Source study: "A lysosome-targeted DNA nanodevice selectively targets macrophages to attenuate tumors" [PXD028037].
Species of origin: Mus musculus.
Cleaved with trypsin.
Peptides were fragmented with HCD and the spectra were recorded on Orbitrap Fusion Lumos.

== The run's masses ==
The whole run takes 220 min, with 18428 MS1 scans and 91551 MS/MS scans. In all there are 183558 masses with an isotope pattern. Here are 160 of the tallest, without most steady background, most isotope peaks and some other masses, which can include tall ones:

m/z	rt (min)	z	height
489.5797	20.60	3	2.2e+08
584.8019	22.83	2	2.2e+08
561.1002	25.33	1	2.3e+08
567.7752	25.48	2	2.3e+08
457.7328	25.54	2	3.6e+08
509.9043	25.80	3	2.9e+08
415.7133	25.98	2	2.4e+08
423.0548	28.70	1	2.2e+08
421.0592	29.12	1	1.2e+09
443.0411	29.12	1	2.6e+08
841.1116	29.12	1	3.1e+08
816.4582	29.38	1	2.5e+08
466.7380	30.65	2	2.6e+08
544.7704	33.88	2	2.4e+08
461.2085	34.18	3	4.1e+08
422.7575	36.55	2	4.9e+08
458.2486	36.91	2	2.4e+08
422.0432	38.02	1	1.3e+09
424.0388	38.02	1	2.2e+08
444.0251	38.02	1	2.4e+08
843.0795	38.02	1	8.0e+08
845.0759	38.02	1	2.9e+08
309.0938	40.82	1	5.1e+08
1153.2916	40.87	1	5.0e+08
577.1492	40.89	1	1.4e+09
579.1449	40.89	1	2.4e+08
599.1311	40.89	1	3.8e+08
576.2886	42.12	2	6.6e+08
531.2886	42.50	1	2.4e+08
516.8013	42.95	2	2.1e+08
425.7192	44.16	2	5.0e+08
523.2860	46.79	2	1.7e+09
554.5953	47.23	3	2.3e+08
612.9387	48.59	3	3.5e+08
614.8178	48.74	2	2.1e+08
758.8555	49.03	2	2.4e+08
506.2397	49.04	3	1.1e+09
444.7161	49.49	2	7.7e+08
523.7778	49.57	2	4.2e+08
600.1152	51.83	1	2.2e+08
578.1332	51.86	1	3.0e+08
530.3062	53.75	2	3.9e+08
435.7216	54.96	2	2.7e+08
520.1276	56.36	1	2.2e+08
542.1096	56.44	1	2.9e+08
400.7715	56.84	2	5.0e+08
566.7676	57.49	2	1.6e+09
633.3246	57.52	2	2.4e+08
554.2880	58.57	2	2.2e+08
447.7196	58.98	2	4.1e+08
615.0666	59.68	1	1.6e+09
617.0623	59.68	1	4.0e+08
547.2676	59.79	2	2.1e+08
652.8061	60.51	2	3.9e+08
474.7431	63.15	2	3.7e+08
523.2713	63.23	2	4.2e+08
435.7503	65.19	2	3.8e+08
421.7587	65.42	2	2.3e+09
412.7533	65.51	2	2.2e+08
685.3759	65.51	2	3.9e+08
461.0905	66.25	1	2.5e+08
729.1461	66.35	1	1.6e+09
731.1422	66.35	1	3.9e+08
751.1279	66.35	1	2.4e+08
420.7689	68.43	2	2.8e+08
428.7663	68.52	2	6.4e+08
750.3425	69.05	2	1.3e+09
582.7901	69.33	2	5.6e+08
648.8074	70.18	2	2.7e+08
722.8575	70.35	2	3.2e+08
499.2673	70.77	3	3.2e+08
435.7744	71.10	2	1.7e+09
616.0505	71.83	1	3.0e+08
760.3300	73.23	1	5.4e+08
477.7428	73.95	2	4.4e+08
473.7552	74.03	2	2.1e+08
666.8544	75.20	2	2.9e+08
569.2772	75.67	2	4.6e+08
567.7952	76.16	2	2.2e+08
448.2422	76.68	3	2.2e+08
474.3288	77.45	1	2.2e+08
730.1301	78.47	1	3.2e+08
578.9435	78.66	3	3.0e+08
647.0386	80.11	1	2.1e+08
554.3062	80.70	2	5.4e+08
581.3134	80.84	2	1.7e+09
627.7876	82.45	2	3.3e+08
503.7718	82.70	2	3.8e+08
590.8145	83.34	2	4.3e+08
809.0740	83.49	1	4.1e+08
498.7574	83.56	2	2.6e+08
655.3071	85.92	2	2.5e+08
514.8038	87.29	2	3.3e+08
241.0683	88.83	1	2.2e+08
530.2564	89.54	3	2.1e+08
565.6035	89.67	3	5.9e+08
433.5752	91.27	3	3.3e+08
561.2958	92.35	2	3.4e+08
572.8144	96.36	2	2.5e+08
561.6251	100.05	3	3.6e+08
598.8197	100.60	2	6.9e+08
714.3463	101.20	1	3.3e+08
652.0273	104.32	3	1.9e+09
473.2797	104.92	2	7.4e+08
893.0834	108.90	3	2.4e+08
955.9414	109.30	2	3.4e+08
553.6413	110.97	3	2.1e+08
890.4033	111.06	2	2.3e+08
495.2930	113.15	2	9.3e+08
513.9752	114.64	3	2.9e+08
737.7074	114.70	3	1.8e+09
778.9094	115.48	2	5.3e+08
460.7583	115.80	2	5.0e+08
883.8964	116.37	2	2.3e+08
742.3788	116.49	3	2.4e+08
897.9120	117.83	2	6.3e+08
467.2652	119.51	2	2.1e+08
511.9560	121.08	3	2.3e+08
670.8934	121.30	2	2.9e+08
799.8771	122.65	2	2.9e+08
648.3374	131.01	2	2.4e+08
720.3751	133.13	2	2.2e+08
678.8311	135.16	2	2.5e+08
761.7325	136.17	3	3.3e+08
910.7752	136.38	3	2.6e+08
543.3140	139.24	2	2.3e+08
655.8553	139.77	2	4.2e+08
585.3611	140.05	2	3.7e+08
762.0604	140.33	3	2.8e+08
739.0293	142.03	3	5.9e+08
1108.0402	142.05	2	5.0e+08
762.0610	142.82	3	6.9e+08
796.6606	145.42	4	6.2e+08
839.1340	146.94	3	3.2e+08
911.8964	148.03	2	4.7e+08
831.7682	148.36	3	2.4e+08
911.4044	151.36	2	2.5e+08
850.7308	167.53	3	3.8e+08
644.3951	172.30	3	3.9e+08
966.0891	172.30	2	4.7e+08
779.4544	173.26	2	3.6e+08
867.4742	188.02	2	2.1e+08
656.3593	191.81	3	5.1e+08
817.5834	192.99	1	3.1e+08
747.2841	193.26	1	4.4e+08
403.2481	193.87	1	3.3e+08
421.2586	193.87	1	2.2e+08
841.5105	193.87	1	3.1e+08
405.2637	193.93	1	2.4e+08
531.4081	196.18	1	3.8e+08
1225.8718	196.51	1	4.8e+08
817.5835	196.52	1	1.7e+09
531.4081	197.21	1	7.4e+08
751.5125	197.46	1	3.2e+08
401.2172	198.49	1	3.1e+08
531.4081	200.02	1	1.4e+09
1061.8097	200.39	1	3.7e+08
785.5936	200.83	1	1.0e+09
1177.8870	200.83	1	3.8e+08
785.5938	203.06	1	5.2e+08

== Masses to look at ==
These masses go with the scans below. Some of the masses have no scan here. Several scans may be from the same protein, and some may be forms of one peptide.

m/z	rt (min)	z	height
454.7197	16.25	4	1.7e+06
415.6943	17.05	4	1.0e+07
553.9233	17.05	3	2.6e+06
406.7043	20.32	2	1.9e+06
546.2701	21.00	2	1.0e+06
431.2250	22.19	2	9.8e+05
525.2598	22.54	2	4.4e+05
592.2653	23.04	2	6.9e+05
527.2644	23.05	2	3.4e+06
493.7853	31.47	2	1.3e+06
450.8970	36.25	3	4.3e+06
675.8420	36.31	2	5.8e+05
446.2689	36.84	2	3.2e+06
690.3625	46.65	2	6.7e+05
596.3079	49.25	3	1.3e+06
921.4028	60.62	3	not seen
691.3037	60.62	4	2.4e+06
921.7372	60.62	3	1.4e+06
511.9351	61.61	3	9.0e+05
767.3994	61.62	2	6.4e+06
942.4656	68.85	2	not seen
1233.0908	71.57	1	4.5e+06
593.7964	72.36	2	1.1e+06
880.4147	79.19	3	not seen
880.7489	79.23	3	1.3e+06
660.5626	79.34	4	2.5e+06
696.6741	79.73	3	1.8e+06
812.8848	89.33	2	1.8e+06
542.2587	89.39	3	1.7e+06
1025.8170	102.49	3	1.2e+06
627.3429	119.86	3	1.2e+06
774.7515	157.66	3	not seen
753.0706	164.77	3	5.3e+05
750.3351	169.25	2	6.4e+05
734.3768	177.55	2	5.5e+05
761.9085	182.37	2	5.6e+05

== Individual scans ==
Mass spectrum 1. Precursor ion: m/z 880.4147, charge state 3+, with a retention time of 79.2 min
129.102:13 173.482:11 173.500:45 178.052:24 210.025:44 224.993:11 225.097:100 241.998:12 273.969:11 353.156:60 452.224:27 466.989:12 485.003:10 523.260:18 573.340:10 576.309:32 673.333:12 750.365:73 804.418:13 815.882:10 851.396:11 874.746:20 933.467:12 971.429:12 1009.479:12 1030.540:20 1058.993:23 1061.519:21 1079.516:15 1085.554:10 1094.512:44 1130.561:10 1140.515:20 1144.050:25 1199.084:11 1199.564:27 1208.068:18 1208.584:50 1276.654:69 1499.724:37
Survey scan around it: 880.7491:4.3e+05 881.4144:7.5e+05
Suggested sequence: SHQVAGTQEAMPGHFQELDSGVASR (secure)
From: G-protein coupled receptor 84 (Gpr84, Q8CIM5)
Fragment assignments: y(6) 576.309, y(8) 804.418, y(9) 933.467, y(10) 1061.519, y(11) 1208.584, y(12)(2+) 673.333, y(14) 1499.724, y(14)(2+) 750.365, y(15)(2+) 815.882, y(16)(2+) 851.396, y(20)(2+) 1058.993, y(21)(2+) 1094.512, y(22)(2+) 1144.050, y(23)(2+) 1208.068, b(2) 225.097, b(3) 353.156, b(4) 452.224, b(5) 523.260, b(10) 1009.479, b(11) 1140.515, y(18)-NH3(2+) 971.429, y(23)-NH3(2+) 1199.564, prec-NH3(3+) 874.746

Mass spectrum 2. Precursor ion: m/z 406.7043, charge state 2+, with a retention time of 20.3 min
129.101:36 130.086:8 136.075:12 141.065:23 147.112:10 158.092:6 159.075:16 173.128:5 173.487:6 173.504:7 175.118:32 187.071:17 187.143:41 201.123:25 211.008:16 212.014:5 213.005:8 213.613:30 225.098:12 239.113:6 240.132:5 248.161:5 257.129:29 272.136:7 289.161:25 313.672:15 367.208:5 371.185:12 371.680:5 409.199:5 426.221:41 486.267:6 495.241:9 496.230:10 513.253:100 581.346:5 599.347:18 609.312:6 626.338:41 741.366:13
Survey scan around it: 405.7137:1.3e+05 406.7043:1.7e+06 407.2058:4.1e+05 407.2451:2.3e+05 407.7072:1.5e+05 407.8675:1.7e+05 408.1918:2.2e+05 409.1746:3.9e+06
Suggested sequence: ADLSHNR (secure)
From: Arginine--tRNA ligase, cytoplasmic (Rars1, Q9D0I9)
Fragment assignments: y(1) 175.118, y(2) 289.161, y(3) 426.221, y(4) 513.253, y(4)(2+) 257.129, y(5) 626.338, y(5)(2+) 313.672, y(6) 741.366, y(6)(2+) 371.185, b(2) 187.071, y(1)-NH3 158.092, y(2)-NH3 272.136, y(3)-NH3 409.199, y(4)-H2O 495.241, y(4)-NH3 496.230, y(5)-NH3 609.312, a(2) 159.075, int. LS-CO 173.128, int. LS 201.123, int. SH 225.098

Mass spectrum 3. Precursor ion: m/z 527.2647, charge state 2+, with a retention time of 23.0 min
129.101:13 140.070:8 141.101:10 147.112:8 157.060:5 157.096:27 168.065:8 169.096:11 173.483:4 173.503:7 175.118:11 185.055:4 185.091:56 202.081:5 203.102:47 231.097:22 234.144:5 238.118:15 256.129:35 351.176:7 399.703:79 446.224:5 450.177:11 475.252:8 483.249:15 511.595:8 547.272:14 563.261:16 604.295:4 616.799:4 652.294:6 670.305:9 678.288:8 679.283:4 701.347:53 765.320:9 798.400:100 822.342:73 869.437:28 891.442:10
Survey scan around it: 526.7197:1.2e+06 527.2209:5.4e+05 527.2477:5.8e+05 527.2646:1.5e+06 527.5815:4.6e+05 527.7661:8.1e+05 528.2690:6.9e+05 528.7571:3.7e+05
Suggested sequence: SPAPPEAQEK (secure)
From: Cytochrome c oxidase copper chaperone (Cox17, P56394)
Fragment assignments: y(1) 147.112, y(4) 475.252, y(5) 604.295, y(6) 701.347, y(6)(2+) 351.176, y(7) 798.400, y(7)(2+) 399.703, y(8) 869.437, b(2) 185.091, b(3) 256.129, y(1)-H2O 129.101, b(3)-H2O 238.118, a(2) 157.096, int. PA-CO 141.101, int. PA 169.096, int. PPEAQE 652.294

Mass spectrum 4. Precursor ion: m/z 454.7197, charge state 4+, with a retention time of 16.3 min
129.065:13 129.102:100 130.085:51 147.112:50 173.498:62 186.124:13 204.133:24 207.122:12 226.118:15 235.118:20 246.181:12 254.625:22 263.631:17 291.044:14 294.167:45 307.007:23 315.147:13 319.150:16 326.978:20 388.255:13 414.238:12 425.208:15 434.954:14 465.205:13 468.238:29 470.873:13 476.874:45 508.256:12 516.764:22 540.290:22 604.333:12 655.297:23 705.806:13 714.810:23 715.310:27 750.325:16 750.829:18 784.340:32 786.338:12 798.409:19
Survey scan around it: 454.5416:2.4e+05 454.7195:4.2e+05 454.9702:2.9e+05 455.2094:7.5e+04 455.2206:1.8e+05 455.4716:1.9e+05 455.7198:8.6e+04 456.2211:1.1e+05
Suggested sequence: RHMTEEPHGHTDAAVK (secure)
From: PHD finger protein 11 (Phf11, A6H5X4)
Fragment assignments: y(1) 147.112, y(2) 246.181, y(4) 388.255, y(6) 604.333, y(8) 798.409, y(9)(2+) 468.238, y(10)(2+) 516.764, b(2) 294.167, b(3) 425.208, b(4)(2+) 263.631, b(5) 655.297, b(6) 784.340, b(12)(2+) 714.810, b(12)(3+) 476.874, b(13)(2+) 750.325, y(1)-H2O 129.102, y(1)-NH3 130.085, y(10)-NH3(2+) 508.256, b(4)-H2O(2+) 254.625, b(5)-H2O(2+) 319.150, b(12)-H2O(2+) 705.806, int. PH-CO 207.122, int. PH 235.118, b(12)(2+) isotope 715.310, b(13)(2+) isotope 750.829

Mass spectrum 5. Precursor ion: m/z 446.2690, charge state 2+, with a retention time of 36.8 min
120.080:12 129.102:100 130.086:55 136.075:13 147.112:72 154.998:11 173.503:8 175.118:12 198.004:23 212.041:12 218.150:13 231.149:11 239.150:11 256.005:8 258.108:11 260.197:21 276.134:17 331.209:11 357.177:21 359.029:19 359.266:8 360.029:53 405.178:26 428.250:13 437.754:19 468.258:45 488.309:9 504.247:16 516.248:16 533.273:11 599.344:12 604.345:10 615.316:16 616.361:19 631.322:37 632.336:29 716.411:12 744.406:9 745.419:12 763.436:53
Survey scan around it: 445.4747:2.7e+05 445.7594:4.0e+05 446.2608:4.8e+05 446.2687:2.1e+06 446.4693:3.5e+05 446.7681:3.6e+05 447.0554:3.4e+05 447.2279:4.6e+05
Suggested sequence: KFQEVIK (secure)
From: PHD finger protein 11 (Phf11, A6H5X4)
Fragment assignments: y(1) 147.112, y(2) 260.197, y(3) 359.266, y(4) 488.309, y(5) 616.361, y(6) 763.436, b(4) 533.273, b(5) 632.336, b(6) 745.419, y(1)-H2O 129.102, y(1)-NH3 130.086, y(5)-NH3 599.344, b(4)-NH3 516.248, b(5)-NH3 615.316, a(5) 604.345, prec-NH3(2+) 437.754, int. QE 258.108, int. FQ 276.134, int. QEV 357.177, int. FQE 405.178, int. FQEV 504.247, imm F 120.080

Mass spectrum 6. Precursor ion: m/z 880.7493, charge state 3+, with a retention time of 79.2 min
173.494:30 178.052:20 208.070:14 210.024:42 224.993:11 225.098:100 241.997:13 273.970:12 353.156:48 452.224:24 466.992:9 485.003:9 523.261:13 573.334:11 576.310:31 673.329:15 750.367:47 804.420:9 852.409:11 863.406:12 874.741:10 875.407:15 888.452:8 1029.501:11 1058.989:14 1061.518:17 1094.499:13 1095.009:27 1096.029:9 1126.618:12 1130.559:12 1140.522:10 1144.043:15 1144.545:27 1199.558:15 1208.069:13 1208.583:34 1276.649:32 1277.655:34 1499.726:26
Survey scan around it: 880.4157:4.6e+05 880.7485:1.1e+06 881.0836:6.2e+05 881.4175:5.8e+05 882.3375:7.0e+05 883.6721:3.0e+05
Suggested sequence: SHQVAGTQEAMPGHFQELDSGVASR isolated at M+1 (probable)
From: G-protein coupled receptor 84 (Gpr84, Q8CIM5)
Fragment assignments: y(6) 576.310, y(8) 804.420, y(10) 1061.518, y(11) 1208.583, y(12)(2+) 673.329, y(14) 1499.726, y(14)(2+) 750.367, y(20)(2+) 1058.989, y(21)(2+) 1094.499, y(22)(2+) 1144.043, y(23)(2+) 1208.069, b(2) 225.098, b(3) 353.156, b(4) 452.224, b(5) 523.261, y(23)-NH3(2+) 1199.558, prec-NH3(3+) 874.741, y(21)(2+) isotope 1095.009, y(22)(2+) isotope 1144.545

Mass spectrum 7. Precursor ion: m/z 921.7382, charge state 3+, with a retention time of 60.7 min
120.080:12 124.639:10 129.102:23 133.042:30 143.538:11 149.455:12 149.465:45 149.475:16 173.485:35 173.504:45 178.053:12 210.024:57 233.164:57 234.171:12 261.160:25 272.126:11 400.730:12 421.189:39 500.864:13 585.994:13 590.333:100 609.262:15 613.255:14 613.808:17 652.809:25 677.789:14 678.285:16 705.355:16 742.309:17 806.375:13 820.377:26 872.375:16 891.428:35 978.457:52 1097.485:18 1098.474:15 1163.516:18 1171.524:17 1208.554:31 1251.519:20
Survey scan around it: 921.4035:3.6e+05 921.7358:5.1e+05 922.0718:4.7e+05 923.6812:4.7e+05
Suggested sequence: LFC[+57.0215]PEHSPEQEEATESADDPSMKK isolated at M+1 (probable)
From: PHD finger protein 11 (Phf11, A6H5X4)
Fragment assignments: y(5) 590.333, y(6) 705.355, y(7) 820.377, y(8) 891.428, y(9) 978.457, y(11) 1208.554, y(21)(2+) 1171.524, y(22)(2+) 1251.519, b(2) 261.160, b(3) 421.189, b(9) 1097.485, b(11)(2+) 677.789, b(12)(2+) 742.309, y(1)-H2O 129.102, a(2) 233.164, imm F 120.080, imm C(cam) 133.042, b(11)(2+) isotope 678.285

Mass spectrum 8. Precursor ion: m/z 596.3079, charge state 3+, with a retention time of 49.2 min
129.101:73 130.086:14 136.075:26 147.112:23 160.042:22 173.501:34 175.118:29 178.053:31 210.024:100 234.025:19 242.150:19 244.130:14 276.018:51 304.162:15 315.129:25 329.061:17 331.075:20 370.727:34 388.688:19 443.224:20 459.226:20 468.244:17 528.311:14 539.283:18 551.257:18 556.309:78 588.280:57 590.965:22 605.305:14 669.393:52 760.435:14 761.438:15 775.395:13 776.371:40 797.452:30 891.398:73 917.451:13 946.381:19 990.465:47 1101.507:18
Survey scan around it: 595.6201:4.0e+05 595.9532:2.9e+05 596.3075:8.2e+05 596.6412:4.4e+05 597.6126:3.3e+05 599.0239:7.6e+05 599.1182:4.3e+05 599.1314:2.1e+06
Suggested sequence: KDQAILQVDGNHGTYK (secure)
From: PHD finger protein 11 (Phf11, A6H5X4)
Fragment assignments: y(1) 147.112, y(4) 468.244, y(5) 605.305, y(7) 776.371, y(7)(2+) 388.688, y(8) 891.398, y(9) 990.465, b(2) 244.130, b(4) 443.224, b(5) 556.309, b(6) 669.393, b(7) 797.452, y(1)-H2O 129.101, y(1)-NH3 130.086, y(5)-NH3 588.280, y(10)-NH3 1101.507, y(10)-NH3(2+) 551.257, b(5)-NH3 539.283, a(5) 528.311, int. LQ 242.150, int. DQA 315.129, imm Y 136.075

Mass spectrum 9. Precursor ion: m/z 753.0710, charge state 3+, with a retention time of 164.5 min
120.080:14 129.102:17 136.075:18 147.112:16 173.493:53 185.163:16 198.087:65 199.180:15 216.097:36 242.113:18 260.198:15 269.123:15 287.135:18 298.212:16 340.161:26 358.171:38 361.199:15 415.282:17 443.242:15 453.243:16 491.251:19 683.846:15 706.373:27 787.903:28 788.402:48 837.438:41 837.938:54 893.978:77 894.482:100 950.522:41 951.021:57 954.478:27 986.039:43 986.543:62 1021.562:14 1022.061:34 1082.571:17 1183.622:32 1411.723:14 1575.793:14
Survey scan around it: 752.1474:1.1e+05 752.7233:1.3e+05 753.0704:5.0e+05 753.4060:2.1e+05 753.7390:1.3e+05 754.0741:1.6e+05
Suggested sequence: GSAAAIIVYDITKEETFSTLK (secure)
From: Ras-related protein Rab-22A (Rab22a, P35285)
Fragment assignments: y(1) 147.112, y(2) 260.198, y(8) 954.478, y(9) 1082.571, y(10) 1183.622, y(12) 1411.723, y(12)(2+) 706.373, y(13)(2+) 787.903, y(14)(2+) 837.438, y(15)(2+) 893.978, y(16)(2+) 950.522, y(17)(2+) 986.039, y(18)(2+) 1021.562, b(3) 216.097, b(4) 287.135, b(5) 358.171, y(1)-H2O 129.102, b(3)-H2O 198.087, b(4)-H2O 269.123, b(5)-H2O 340.161, b(6)-H2O 453.243, int. AII 298.212, int. IVYD 491.251, imm F 120.080, imm Y 136.075, y(13)(2+) isotope 788.402, y(14)(2+) isotope 837.938, y(15)(2+) isotope 894.482, y(16)(2+) isotope 951.021, y(17)(2+) isotope 986.543, y(18)(2+) isotope 1022.061

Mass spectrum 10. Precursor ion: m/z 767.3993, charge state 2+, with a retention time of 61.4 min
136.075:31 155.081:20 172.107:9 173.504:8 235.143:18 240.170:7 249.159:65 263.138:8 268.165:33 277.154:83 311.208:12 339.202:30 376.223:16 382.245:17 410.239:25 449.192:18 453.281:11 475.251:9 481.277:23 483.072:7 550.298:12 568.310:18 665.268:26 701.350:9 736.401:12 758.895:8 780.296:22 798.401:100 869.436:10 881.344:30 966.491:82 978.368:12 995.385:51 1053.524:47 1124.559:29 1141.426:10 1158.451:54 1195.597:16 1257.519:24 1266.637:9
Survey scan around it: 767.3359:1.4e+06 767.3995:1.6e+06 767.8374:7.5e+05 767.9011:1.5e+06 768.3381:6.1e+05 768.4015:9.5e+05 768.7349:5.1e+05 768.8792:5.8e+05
Compared with scan 3, this peptide measures about 480.27 Da heavier. Recurring here: scan 3's y(4), y(6), y(7) and y(8). Moved by the same mass: that scan's b(3) to 736.401 (b(9) here).
Suggested sequence: PGLAAASPAPPEAQEK (secure)
From: Cytochrome c oxidase copper chaperone (Cox17, P56394)
Fragment assignments: y(4) 475.251, y(6) 701.350, y(7) 798.401, y(8) 869.436, y(9) 966.491, y(10) 1053.524, y(11) 1124.559, y(12) 1195.597, y(13) 1266.637, b(2) 155.081, b(3) 268.165, b(4) 339.202, b(5) 410.239, b(6) 481.277, b(7) 568.310, b(9) 736.401, b(7)-H2O 550.298, a(3) 240.170, a(4) 311.208, a(5) 382.245, a(6) 453.281, prec-NH3(2+) 758.895
Likely also present: LYVYNTDTDNC[+57.0215]R/2 at m/z 767.34, with b(2) 277.154, b(3) 376.223, y(3) 449.192, y(5) 665.268, y(6) 780.296, y(7) 881.344, y(8) 995.385, y(9) 1158.451, y(10) 1257.519

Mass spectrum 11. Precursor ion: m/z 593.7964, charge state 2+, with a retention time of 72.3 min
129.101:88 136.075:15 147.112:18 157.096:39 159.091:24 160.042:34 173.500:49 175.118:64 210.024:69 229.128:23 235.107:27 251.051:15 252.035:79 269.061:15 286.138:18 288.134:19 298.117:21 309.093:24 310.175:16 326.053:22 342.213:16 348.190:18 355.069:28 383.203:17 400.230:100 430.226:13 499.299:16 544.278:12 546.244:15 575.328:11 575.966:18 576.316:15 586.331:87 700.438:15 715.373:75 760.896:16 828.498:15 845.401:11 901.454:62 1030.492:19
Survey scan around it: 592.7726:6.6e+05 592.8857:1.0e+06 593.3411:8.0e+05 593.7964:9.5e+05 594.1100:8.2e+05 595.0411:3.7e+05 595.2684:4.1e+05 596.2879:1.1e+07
Suggested sequence: GVEWESVPQR (secure)
From: cAMP-dependent protein kinase catalytic subunit PRKX (Prkx, Q922R0)
Fragment assignments: y(1) 175.118, y(3) 400.230, y(4) 499.299, y(5) 586.331, y(6) 715.373, y(7) 901.454, y(8) 1030.492, b(2) 157.096, b(3) 286.138, y(3)-NH3 383.203, a(2) 129.101, imm W 159.091

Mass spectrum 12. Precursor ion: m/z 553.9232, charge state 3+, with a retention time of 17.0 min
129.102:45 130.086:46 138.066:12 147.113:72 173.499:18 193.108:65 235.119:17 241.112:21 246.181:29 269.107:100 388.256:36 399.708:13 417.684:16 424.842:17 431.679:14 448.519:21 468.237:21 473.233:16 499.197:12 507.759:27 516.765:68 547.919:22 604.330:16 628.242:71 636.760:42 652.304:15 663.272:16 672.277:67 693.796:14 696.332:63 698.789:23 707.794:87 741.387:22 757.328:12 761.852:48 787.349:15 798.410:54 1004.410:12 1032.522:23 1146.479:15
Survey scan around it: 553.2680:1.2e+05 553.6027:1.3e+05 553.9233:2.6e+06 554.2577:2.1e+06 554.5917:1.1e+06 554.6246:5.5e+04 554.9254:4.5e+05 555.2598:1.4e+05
Relative to scan 4, the neutral mass is about 156.10 Da lighter. Recurring here: scan 4's y(1), y(2), y(4), y(6), y(8), y(9)(2+) and y(10)(2+). Moved by the same mass, divided by the ion's charge: that scan's b(3) to 269.107 (b(2) here), b(5) to 499.197 (b(4) here), b(6) to 628.242 (b(5) here), b(12)(2+) to 636.760 (b(11)(2+) here), b(13)(2+) to 672.277 (b(12)(2+) here).
Suggested sequence: HMTEEPHGHTDAAVK (secure)
From: PHD finger protein 11 (Phf11, A6H5X4)
Fragment assignments: y(1) 147.113, y(2) 246.181, y(4) 388.256, y(6) 604.330, y(7) 741.387, y(8) 798.410, y(8)(2+) 399.708, y(9)(2+) 468.237, y(10) 1032.522, y(10)(2+) 516.765, y(13)(2+) 696.332, y(14)(2+) 761.852, b(2) 269.107, b(4) 499.197, b(5) 628.242, b(7)(2+) 431.679, b(11)(2+) 636.760, b(12)(2+) 672.277, b(13)(2+) 707.794, b(14)(2+) 757.328, y(1)-H2O 129.102, y(1)-NH3 130.086, y(10)-H2O(2+) 507.759, b(12)-H2O(2+) 663.272, b(13)-H2O(2+) 698.789, a(2) 241.112, prec-H2O(3+) 547.919, int. PH 235.119

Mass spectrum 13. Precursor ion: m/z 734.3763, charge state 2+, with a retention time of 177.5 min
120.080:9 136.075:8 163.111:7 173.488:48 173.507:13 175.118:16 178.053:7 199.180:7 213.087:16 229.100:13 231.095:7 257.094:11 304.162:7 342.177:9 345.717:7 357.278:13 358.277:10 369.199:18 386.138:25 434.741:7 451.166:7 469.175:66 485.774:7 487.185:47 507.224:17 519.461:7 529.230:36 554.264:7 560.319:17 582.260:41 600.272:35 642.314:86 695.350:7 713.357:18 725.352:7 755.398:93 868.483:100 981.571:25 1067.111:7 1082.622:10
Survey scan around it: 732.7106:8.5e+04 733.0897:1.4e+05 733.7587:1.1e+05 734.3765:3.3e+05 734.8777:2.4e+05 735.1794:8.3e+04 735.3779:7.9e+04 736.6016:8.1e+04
Suggested sequence: C[+39.9949]LETLLILC[+57.0215]GHR (favoured)
From: GEM-interacting protein (Gmip, Q6PGG2), if the peptide is right
Fragment assignments: y(1) 175.118, y(3) 369.199, y(4) 529.230, y(5) 642.314, y(6) 755.398, y(7) 868.483, y(7)(2+) 434.741, y(8) 981.571, y(9) 1082.622, b(2) 257.094, b(3) 386.138, b(4) 487.185, b(5) 600.272, b(6) 713.357, b(4)-H2O 469.175, b(5)-H2O 582.260, b(6)-H2O 695.350, a(2) 229.100

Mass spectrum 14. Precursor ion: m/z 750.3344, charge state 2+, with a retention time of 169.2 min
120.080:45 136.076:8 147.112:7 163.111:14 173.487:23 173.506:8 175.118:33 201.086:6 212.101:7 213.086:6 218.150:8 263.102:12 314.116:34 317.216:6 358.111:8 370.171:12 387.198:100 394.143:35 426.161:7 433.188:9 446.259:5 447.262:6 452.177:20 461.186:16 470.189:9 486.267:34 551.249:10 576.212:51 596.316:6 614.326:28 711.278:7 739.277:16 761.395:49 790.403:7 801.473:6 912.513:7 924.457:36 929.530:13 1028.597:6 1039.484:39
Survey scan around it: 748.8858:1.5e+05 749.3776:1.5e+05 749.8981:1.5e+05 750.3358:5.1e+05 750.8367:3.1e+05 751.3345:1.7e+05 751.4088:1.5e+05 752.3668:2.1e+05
Suggested sequence: [-17.0265]-QAMFDYFQVPDR (secure)
From: N-acetyl-D-glucosamine kinase (Nagk, Q9QZ08)
Fragment assignments: y(1) 175.118, y(3) 387.198, y(4) 486.267, y(5) 614.326, y(6) 761.395, y(7) 924.457, y(8) 1039.484, b(3) 314.116, b(4) 461.186, b(5) 576.212, b(6) 739.277, y(3)-NH3 370.171, y(5)-H2O 596.316, a(4) 433.188, a(6) 711.278, int. PD 213.086, int. FD 263.102, int. MFD 394.143, imm F 120.080, imm Y 136.076

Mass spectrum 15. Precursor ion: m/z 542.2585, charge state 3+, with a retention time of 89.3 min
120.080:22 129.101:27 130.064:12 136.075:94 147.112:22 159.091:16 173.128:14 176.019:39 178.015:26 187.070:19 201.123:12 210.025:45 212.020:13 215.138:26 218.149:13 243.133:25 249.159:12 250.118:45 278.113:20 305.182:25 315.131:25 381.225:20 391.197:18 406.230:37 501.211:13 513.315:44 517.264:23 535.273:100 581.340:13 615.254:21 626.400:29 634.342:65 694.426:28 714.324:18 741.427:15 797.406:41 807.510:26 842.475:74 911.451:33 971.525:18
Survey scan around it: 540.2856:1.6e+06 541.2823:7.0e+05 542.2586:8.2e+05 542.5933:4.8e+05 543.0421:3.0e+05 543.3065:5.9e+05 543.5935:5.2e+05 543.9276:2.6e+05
Suggested sequence: ADQWNVNYVETSAK (secure)
From: Ras-related protein Ral-A (Rala, P63321)
Fragment assignments: y(1) 147.112, y(2) 218.149, y(3) 305.182, y(4) 406.230, y(5) 535.273, y(6) 634.342, y(7) 797.406, y(8) 911.451, b(2) 187.070, b(3) 315.131, b(4) 501.211, b(5) 615.254, b(6) 714.324, y(1)-H2O 129.101, y(2)-NH3 201.123, y(5)-H2O 517.264, int. NY-CO 250.118, int. NY 278.113, imm Y 136.075, imm W 159.091
Likely also present: IETDLPQIR/2 at m/z 542.80, with b(2) 243.133, y(4) 513.315, y(5) 626.400, y(6) 741.427, y(7) 842.475

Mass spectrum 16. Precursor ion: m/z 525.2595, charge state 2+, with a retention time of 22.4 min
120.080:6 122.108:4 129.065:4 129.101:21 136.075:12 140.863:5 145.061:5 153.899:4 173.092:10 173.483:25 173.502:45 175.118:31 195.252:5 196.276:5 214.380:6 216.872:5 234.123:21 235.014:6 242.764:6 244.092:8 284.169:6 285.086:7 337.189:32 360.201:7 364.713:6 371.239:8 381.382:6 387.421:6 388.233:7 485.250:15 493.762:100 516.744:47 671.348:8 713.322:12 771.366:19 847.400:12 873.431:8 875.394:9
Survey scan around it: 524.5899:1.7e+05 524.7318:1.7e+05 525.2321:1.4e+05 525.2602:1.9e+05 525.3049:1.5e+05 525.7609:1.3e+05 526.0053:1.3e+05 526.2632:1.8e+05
Suggested sequence: not identified

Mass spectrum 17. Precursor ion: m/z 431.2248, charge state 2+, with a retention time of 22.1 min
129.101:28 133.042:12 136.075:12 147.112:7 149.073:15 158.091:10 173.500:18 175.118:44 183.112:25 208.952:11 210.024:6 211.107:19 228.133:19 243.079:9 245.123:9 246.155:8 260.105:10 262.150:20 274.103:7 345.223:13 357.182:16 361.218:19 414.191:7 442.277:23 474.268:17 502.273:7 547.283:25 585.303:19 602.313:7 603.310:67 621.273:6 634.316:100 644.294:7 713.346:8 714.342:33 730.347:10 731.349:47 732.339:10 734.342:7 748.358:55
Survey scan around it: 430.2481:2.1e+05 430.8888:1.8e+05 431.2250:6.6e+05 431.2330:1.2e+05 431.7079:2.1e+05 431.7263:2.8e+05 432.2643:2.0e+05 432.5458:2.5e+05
Suggested sequence: LNSDAVSR (secure)
From: GEM-interacting protein (Gmip, Q6PGG2)
Fragment assignments: y(1) 175.118, y(2) 262.150, y(3) 361.218, y(5) 547.283, y(6) 634.316, y(7) 748.358, b(2) 228.133, y(1)-NH3 158.091, y(2)-NH3 245.123, y(7)-H2O 730.347, b(2)-NH3 211.107, int. SDA 274.103

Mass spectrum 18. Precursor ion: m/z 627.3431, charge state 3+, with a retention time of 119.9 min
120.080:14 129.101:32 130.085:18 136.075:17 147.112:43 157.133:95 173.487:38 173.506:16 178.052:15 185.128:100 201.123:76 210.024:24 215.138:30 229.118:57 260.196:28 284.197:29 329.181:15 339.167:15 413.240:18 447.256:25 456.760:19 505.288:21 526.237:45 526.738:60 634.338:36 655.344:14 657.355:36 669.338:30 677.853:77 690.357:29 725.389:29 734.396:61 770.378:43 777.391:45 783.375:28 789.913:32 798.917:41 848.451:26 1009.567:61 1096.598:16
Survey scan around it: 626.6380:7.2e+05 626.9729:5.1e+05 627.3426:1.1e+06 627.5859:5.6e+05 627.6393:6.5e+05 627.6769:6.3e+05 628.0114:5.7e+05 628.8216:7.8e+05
Suggested sequence: ALVELSGNSPHDITSVLK (secure)
From: GEM-interacting protein (Gmip, Q6PGG2)
Fragment assignments: y(1) 147.112, y(2) 260.196, y(8)(2+) 456.760, y(9) 1009.567, y(9)(2+) 505.288, y(10) 1096.598, y(12)(2+) 634.338, y(13)(2+) 677.853, y(14)(2+) 734.396, y(15)(2+) 798.917, y(16)(2+) 848.451, b(2) 185.128, b(3) 284.197, b(4) 413.240, y(1)-H2O 129.101, y(1)-NH3 130.085, y(4)-NH3(2+) 215.138, y(13)-NH3(2+) 669.338, y(14)-H2O(2+) 725.389, y(15)-H2O(2+) 789.913, a(2) 157.133, int. LS 201.123, int. VE 229.118

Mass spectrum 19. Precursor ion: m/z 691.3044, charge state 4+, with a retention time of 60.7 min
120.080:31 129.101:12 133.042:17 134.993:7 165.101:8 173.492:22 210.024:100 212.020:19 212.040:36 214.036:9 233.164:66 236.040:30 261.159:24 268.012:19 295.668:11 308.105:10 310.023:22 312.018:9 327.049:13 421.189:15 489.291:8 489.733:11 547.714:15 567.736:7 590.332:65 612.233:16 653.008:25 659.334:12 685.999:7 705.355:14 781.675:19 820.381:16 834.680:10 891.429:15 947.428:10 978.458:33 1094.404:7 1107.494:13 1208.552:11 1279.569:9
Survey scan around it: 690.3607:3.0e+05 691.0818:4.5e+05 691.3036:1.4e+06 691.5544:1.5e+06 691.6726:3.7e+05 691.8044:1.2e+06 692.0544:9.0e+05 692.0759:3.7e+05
Suggested sequence: LFC[+57.0215]PEHSPEQEEATESADDPSMKK (probable)
From: PHD finger protein 11 (Phf11, A6H5X4)
Fragment assignments: y(4)(3+) 165.101, y(5) 590.332, y(5)(2+) 295.668, y(6) 705.355, y(7) 820.381, y(8) 891.429, y(9) 978.458, y(9)(2+) 489.733, y(10) 1107.494, y(11) 1208.552, y(12) 1279.569, y(22)(3+) 834.680, b(2) 261.159, b(3) 421.189, y(1)-H2O 129.101, a(2) 233.164, int. FC[+57.0215] 308.105, imm F 120.080, imm C(cam) 133.042

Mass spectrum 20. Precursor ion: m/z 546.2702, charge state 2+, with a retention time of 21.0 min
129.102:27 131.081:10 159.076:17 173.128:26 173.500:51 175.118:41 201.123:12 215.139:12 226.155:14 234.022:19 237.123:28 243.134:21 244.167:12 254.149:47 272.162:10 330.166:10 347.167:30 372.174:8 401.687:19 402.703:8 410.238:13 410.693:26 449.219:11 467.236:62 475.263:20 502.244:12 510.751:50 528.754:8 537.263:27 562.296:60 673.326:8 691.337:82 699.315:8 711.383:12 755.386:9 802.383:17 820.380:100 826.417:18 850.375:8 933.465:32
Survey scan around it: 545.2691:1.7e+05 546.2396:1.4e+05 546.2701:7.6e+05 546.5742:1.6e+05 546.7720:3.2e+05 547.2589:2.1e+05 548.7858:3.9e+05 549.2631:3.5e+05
Suggested sequence: ASLEESKGDR (secure)
From: Cytoskeleton-associated protein 4 (Ckap4, Q8BMK4)
Fragment assignments: y(1) 175.118, y(3) 347.167, y(4) 475.263, y(5) 562.296, y(6) 691.337, y(7) 820.380, y(7)(2+) 410.693, y(8) 933.465, y(8)(2+) 467.236, y(9)(2+) 510.751, b(2) 159.076, b(3) 272.162, y(6)-H2O 673.326, y(7)-H2O(2+) 401.687, y(9)-NH3(2+) 502.244, b(3)-H2O 254.149, a(2) 131.081, a(3) 244.167, prec-H2O(2+) 537.263, int. SL-CO 173.128, int. SL 201.123, int. LE-CO 215.139, int. LE 243.134, int. SLE 330.166, int. LEE 372.174

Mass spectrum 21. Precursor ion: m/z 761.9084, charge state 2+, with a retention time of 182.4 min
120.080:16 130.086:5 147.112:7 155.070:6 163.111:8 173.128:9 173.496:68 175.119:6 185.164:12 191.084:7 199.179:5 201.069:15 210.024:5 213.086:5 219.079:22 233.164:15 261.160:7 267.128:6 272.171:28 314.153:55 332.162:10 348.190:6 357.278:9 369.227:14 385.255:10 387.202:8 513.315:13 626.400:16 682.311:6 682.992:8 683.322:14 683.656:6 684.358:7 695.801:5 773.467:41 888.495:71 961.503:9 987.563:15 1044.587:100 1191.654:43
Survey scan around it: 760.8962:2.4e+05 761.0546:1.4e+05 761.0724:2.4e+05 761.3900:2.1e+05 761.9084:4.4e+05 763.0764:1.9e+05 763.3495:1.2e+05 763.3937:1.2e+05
Suggested sequence: MSLFGVDFLQLPR (secure)
From: GEM-interacting protein (Gmip, Q6PGG2)
Fragment assignments: y(1) 175.119, y(2) 272.171, y(3) 385.255, y(4) 513.315, y(5) 626.400, y(6) 773.467, y(7) 888.495, y(8) 987.563, y(9) 1044.587, y(10) 1191.654, b(2) 219.079, b(3) 332.162, b(2)-H2O 201.069, b(3)-H2O 314.153, a(2) 191.084, int. LF-CO 233.164, int. LF 261.160, int. SLF 348.190, imm F 120.080

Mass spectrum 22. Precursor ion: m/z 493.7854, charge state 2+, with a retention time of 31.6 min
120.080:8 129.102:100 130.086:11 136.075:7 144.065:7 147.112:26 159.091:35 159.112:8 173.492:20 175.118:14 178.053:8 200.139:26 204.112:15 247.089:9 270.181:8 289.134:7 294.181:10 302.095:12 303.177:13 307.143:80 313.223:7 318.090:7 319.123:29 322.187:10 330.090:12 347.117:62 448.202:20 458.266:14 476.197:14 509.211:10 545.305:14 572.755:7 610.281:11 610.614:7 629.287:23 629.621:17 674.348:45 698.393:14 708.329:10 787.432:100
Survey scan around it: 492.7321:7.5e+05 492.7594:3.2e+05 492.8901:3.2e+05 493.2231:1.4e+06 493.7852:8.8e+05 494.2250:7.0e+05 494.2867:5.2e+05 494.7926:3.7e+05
Suggested sequence: AKLEEQLR (favoured); alternatively KALEELQR (outside chance)
Fragment assignments, assuming the first: y(1) 175.118, y(4) 545.305, y(5) 674.348, y(6) 787.432, y(7)(2+) 458.266, b(2) 200.139, b(3) 313.223

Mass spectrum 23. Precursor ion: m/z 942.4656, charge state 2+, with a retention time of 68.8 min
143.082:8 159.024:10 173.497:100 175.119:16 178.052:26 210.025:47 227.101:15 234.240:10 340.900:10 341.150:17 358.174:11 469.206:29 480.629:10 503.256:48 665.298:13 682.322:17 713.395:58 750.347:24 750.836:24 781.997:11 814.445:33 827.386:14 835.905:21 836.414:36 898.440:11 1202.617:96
Suggested sequence: AAAPENQPQYTPLPSGSR (probable)
From: Leucine-rich melanocyte differentiation-associated protein (Lrmda, Q9D9B4)
Fragment assignments: y(1) 175.119, y(5) 503.256, y(7) 713.395, y(8) 814.445, y(11) 1202.617, y(15)(2+) 835.905, b(2) 143.082, b(7) 682.322, y(15)-NH3(2+) 827.386, y(17)-NH3(2+) 898.440, b(7)-NH3 665.298, int. PE 227.101, int. PENQ 469.206, y(15)(2+) isotope 836.414

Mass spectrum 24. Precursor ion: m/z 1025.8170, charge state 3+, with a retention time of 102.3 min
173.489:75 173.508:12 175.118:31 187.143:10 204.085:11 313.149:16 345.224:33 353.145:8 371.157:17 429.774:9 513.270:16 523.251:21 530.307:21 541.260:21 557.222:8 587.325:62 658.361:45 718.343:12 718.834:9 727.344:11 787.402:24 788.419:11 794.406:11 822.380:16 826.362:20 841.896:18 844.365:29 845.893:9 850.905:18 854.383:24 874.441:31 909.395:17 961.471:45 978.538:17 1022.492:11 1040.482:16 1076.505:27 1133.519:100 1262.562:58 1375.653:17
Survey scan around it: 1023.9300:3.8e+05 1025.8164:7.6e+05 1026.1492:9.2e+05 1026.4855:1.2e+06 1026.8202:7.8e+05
Suggested sequence: GPSEGISSEPVSAATTQTLEGDSSEAGGQGIR (secure)
From: G-protein coupled receptor 84 (Gpr84, Q8CIM5)
Fragment assignments: y(1) 175.118, y(3) 345.224, y(5) 530.307, y(6) 587.325, y(7) 658.361, y(8) 787.402, y(9) 874.441, y(10) 961.471, y(11) 1076.505, y(12) 1133.519, y(13) 1262.562, y(14) 1375.653, b(4) 371.157, b(6) 541.260, b(9) 844.365, b(11) 1040.482, y(5)-NH3 513.270, b(4)-H2O 353.145, b(6)-H2O 523.251, b(9)-H2O 826.362, b(11)-H2O 1022.492

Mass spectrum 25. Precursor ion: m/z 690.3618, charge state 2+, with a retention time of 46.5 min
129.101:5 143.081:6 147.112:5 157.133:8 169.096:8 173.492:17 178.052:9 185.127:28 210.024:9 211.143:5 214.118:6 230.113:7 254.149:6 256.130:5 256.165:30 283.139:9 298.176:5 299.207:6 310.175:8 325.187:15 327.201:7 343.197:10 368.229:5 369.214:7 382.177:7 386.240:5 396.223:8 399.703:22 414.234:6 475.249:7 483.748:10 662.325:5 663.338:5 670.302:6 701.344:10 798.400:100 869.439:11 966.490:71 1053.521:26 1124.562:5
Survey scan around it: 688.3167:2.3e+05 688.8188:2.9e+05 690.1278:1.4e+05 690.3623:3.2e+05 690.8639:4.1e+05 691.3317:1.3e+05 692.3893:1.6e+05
Relative to scan 10, this peptide measures about 154.08 Da lighter. Recurring here: that scan's y(4), y(6), y(7), y(8), y(9), y(10) and y(11). Moved by the same mass: scan 10's b(4) to 185.127 (b(2) here), b(5) to 256.165 (b(3) here), b(6) to 327.201 (b(4) here), b(7) to 414.234 (b(5) here).
Suggested sequence: LAAASPAPPEAQEK (secure)
From: Cytochrome c oxidase copper chaperone (Cox17, P56394)
Fragment assignments: y(1) 147.112, y(4) 475.249, y(6) 701.344, y(7) 798.400, y(7)(2+) 399.703, y(8) 869.439, y(9) 966.490, y(9)(2+) 483.748, y(10) 1053.521, y(11) 1124.562, b(2) 185.127, b(3) 256.165, b(4) 327.201, b(5) 414.234, y(1)-H2O 129.101, b(5)-H2O 396.223, a(2) 157.133, a(4) 299.207, a(5) 386.240, int. AA 143.081, int. PA 169.096, int. AAA 214.118, int. AAS 230.113, int. ASP 256.130

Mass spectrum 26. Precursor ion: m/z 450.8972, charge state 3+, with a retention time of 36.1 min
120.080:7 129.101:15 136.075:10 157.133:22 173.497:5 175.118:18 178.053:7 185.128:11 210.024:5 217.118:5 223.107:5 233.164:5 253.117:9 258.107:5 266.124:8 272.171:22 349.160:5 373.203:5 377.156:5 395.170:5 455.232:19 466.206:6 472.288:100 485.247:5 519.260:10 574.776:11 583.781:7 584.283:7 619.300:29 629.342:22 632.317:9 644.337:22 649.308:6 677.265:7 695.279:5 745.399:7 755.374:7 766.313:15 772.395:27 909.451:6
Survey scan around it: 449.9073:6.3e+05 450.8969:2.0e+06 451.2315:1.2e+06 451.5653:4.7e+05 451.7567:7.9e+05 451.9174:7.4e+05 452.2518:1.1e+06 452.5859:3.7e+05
Suggested sequence: IAEGAHQGDPLSR (secure)
From: N-acetyl-D-glucosamine kinase (Nagk, Q9QZ08)
Fragment assignments: y(1) 175.118, y(4) 472.288, y(6) 644.337, y(7) 772.395, y(8) 909.451, y(8)(2+) 455.232, y(10)(2+) 519.260, y(11)(2+) 583.781, y(12)(2+) 619.300, b(2) 185.128, y(7)-NH3 755.374, y(11)-H2O(2+) 574.776, a(2) 157.133, int. AEG 258.107, int. HQ 266.124, int. EGAH 395.170, y(11)(2+) isotope 584.283

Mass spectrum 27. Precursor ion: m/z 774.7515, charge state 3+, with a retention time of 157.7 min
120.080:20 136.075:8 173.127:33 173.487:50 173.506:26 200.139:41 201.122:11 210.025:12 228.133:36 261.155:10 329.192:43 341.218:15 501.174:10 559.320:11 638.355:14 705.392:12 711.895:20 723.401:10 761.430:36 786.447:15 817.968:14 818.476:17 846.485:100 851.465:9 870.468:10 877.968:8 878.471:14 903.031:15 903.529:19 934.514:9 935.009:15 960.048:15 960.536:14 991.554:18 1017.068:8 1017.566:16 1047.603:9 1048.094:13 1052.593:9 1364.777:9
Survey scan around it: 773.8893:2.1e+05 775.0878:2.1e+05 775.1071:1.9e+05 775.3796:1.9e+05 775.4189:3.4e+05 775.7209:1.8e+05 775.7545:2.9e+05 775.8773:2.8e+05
Suggested sequence: MSANNLGIVFGPTLLRPPDGPR (probable)
From: GEM-interacting protein (Gmip, Q6PGG2)
Fragment assignments: y(3) 329.192, y(12)(2+) 638.355, y(13)(2+) 711.895, y(14)(2+) 761.430, y(15)(2+) 817.968, y(16)(2+) 846.485, y(17)(2+) 903.031, y(18)(2+) 960.048, y(19)(2+) 1017.068, y(20)(2+) 1052.593, b(5)-NH3 501.174, imm F 120.080, y(15)(2+) isotope 818.476, y(17)(2+) isotope 903.529, y(19)(2+) isotope 1017.566

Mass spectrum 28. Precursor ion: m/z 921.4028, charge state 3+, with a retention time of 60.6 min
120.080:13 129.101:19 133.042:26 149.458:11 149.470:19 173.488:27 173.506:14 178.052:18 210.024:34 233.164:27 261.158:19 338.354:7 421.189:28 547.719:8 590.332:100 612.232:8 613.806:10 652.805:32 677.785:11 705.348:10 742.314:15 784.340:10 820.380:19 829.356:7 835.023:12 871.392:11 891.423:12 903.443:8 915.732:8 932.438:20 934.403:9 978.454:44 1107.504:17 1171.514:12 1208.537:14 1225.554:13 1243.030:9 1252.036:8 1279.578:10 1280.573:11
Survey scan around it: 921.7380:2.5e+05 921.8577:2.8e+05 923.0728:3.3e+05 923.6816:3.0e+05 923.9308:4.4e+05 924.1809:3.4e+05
Same neutral mass as scan 19, in a different charge state and at about the same time. Shared peaks include that scan's y(5), y(6), y(7), y(8), y(9), y(10), y(11) and y(12).
Suggested sequence: LFC[+57.0215]PEHSPEQEEATESADDPSMKK (secure)
From: PHD finger protein 11 (Phf11, A6H5X4)
Fragment assignments: y(5) 590.332, y(6) 705.348, y(7) 820.380, y(8) 891.423, y(9) 978.454, y(10) 1107.504, y(11) 1208.537, y(12) 1279.578, y(21)(2+) 1171.514, b(2) 261.158, b(3) 421.189, b(6) 784.340, b(7) 871.392, b(10) 1225.554, b(11)(2+) 677.785, b(12)(2+) 742.314, y(1)-H2O 129.101, y(22)-NH3(2+) 1243.030, a(2) 233.164, prec-NH3(3+) 915.732, imm F 120.080, imm C(cam) 133.042, y(12) isotope 1280.573

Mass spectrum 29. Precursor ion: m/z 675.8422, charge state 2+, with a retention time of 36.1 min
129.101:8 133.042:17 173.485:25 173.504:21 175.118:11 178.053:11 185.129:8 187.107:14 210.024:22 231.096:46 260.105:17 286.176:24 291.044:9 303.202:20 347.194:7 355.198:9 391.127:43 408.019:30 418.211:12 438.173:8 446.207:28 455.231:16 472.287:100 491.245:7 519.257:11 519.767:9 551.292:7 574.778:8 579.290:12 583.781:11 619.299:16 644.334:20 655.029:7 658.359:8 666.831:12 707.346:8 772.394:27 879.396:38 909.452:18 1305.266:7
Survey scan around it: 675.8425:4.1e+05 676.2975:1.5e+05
Same neutral mass as scan 26, at another charge and at about the same time. Recurring here: that scan's y(4), y(6), y(7), y(8), y(8)(2+), y(10)(2+), y(11)(2+) and y(12)(2+).
Suggested sequence: IAEGAHQGDPLSR (secure)
From: N-acetyl-D-glucosamine kinase (Nagk, Q9QZ08)
Fragment assignments: y(1) 175.118, y(4) 472.287, y(6) 644.334, y(7) 772.394, y(8) 909.452, y(8)(2+) 455.231, y(10)(2+) 519.257, y(11)(2+) 583.781, y(12)(2+) 619.299, b(2) 185.129, b(6) 579.290, b(7) 707.346, b(9) 879.396, y(11)-H2O(2+) 574.778, a(3) 286.176, a(6) 551.292, prec-H2O(2+) 666.831, int. HQGD 438.173

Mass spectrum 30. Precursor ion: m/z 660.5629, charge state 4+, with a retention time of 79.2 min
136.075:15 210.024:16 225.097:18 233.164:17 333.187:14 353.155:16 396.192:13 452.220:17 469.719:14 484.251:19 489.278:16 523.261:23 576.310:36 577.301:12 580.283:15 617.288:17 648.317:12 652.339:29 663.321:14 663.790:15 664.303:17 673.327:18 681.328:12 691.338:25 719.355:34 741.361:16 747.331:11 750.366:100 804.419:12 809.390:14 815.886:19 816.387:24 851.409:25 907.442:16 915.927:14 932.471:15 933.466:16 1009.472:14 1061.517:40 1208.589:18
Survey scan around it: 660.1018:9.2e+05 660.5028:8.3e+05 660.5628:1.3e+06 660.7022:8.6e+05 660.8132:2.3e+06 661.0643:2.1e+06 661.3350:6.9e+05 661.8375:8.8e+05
The same neutral mass as scan 1, at another charge and at about the same time. Shared peaks include scan 1's y(8), y(9), y(10), y(11), y(12)(2+), y(14)(2+), y(15)(2+) and y(16)(2+).
Suggested sequence: SHQVAGTQEAMPGHFQELDSGVASR (secure)
From: G-protein coupled receptor 84 (Gpr84, Q8CIM5)
Fragment assignments: y(3) 333.187, y(5) 489.278, y(6) 576.310, y(7) 691.338, y(8) 804.419, y(9) 933.466, y(10) 1061.517, y(11) 1208.589, y(12)(2+) 673.327, y(14)(2+) 750.366, y(15)(2+) 815.886, y(16)(2+) 851.409, y(17)(2+) 915.927, b(2) 225.097, b(3) 353.155, b(4) 452.220, b(5) 523.261, b(6) 580.283, b(7) 681.328, b(8) 809.390, b(9)(2+) 469.719, b(10) 1009.472, y(14)-H2O(2+) 741.361, b(7)-H2O 663.321, b(7)-NH3 664.303, b(8)-H2O(2+) 396.192, y(15)(2+) isotope 816.387

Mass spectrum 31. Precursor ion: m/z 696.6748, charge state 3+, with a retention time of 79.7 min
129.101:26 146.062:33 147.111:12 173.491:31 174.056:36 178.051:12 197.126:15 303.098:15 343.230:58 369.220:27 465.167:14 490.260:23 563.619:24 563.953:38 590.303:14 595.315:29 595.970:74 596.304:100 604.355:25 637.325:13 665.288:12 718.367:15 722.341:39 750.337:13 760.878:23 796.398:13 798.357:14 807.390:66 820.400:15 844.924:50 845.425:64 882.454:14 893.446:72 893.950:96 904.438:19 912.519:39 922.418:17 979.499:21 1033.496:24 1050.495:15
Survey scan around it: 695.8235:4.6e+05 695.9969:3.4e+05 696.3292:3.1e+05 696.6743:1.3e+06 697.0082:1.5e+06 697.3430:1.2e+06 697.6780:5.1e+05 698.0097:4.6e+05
Suggested sequence: [+42.0106]-MEPPAGAAATVKDPDHDPVK (secure)
From: cAMP-dependent protein kinase catalytic subunit PRKX (Prkx, Q922R0)
Fragment assignments: y(1) 147.111, y(3) 343.230, y(5) 595.315, y(7) 807.390, y(8) 922.418, y(15)(2+) 760.878, y(16)(2+) 796.398, y(17)(2+) 844.924, y(17)(3+) 563.619, y(18)(2+) 893.446, y(18)(3+) 595.970, b(1) 174.056, b(2) 303.098, y(1)-H2O 129.101, a(1) 146.062, int. DPDH 465.167, y(17)(3+) isotope 563.953, y(18)(3+) isotope 596.304, y(17)(2+) isotope 845.425, y(18)(2+) isotope 893.950

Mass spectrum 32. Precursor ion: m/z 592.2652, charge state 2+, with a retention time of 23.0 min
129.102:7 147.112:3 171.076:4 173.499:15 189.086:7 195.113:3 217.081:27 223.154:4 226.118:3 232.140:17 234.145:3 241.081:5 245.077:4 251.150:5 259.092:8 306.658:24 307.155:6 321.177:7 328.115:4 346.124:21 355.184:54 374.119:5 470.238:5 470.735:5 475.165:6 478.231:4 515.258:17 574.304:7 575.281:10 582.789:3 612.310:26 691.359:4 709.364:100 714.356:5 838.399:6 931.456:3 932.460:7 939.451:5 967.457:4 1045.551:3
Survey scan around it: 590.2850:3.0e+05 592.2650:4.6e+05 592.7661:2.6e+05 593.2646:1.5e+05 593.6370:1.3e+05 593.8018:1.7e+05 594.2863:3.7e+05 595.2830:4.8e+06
Suggested sequence: TDEEPPPADGR (secure)
From: Uncharacterized protein KIAA1143 homolog (Q8K039)
Fragment assignments: y(2) 232.140, y(5) 515.258, y(6) 612.310, y(6)(2+) 306.658, y(7) 709.364, y(7)(2+) 355.184, y(8) 838.399, y(9) 967.457, b(2) 217.081, b(3) 346.124, b(4) 475.165, y(7)-H2O 691.359, b(3)-H2O 328.115, a(2) 189.086, int. PP 195.113, int. EE-H2O 241.081, int. DE 245.077, int. EE 259.092, int. DEE 374.119, int. PPPAD 478.231

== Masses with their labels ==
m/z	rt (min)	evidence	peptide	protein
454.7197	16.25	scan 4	RHMTEEPHGHTDAAVK	Phf11
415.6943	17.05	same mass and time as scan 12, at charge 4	HMTEEPHGHTDAAVK	Phf11
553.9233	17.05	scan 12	HMTEEPHGHTDAAVK	Phf11
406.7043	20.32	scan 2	ADLSHNR	Rars1
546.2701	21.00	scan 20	ASLEESKGDR	Ckap4
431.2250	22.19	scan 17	LNSDAVSR	Gmip
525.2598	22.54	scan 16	unknown	-
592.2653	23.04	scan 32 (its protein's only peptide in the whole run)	TDEEPPPADGR	Uncharacterized protein KIAA1143 homolog (Q8K039) (rests on one peptide)
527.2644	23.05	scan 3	SPAPPEAQEK	Cox17
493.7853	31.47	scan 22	AKLEEQLR (uncertain)	-
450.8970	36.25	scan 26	IAEGAHQGDPLSR	Nagk
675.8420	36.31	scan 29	IAEGAHQGDPLSR	Nagk
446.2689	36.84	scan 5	KFQEVIK	Phf11
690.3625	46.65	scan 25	LAAASPAPPEAQEK	Cox17
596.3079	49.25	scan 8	KDQAILQVDGNHGTYK	Phf11
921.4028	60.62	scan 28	LFC[+57.0215]PEHSPEQEEATESADDPSMKK	Phf11
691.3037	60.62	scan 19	LFC[+57.0215]PEHSPEQEEATESADDPSMKK	Phf11
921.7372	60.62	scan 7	LFC[+57.0215]PEHSPEQEEATESADDPSMKK isolated at M+1	Phf11
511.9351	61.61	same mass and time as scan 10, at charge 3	PGLAAASPAPPEAQEK	Cox17
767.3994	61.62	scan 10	PGLAAASPAPPEAQEK	Cox17
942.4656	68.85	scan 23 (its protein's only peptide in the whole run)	AAAPENQPQYTPLPSGSR	Lrmda (rests on one peptide)
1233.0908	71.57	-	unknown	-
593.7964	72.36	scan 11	GVEWESVPQR	Prkx
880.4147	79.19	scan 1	SHQVAGTQEAMPGHFQELDSGVASR	Gpr84
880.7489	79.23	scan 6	SHQVAGTQEAMPGHFQELDSGVASR isolated at M+1	Gpr84
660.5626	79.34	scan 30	SHQVAGTQEAMPGHFQELDSGVASR	Gpr84
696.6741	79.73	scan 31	[+42.0106]-MEPPAGAAATVKDPDHDPVK	Prkx
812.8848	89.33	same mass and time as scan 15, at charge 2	ADQWNVNYVETSAK	Rala
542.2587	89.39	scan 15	ADQWNVNYVETSAK	Rala
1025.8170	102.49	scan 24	GPSEGISSEPVSAATTQTLEGDSSEAGGQGIR	Gpr84
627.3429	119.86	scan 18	ALVELSGNSPHDITSVLK	Gmip
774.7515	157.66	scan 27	MSANNLGIVFGPTLLRPPDGPR	Gmip
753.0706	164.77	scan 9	GSAAAIIVYDITKEETFSTLK	Rab22a
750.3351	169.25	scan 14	[-17.0265]-QAMFDYFQVPDR	Nagk
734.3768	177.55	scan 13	C[+39.9949]LETLLILC[+57.0215]GHR (uncertain)	Gmip, if the peptide is right
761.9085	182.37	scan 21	MSLFGVDFLQLPR	Gmip

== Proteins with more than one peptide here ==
- Scans 1, 6, 24 and 30: 2 peptides of G-protein coupled receptor 84 (Gpr84, Q8CIM5). These scans cover residues 224-280 of its 396 residues.
- Scans 3, 10 and 25: 3 peptides of Cytochrome c oxidase copper chaperone (Cox17, P56394). These scans cover residues 2-17 of its 63 residues.
- Scans 4, 5, 7, 8, 12, 19 and 28: 5 peptides of PHD finger protein 11 (Phf11, A6H5X4). These scans cover residues 121-160, 186-201 and 261-267 of its 337 residues.
- Scans 11 and 31: 2 peptides of cAMP-dependent protein kinase catalytic subunit PRKX (Prkx, Q922R0). These scans cover residues 1-20 and 302-311 of its 355 residues.
- Scans 14, 26 and 29: 2 peptides of N-acetyl-D-glucosamine kinase (Nagk, Q9QZ08). These scans cover residues 186-197 and 220-232 of its 343 residues.
- Scans 17, 18, 21 and 27: 4 peptides of GEM-interacting protein (Gmip, Q6PGG2). These scans cover residues 545-557, 606-623, 704-725 and 948-955 of its 971 residues. Scan 13 may belong here too.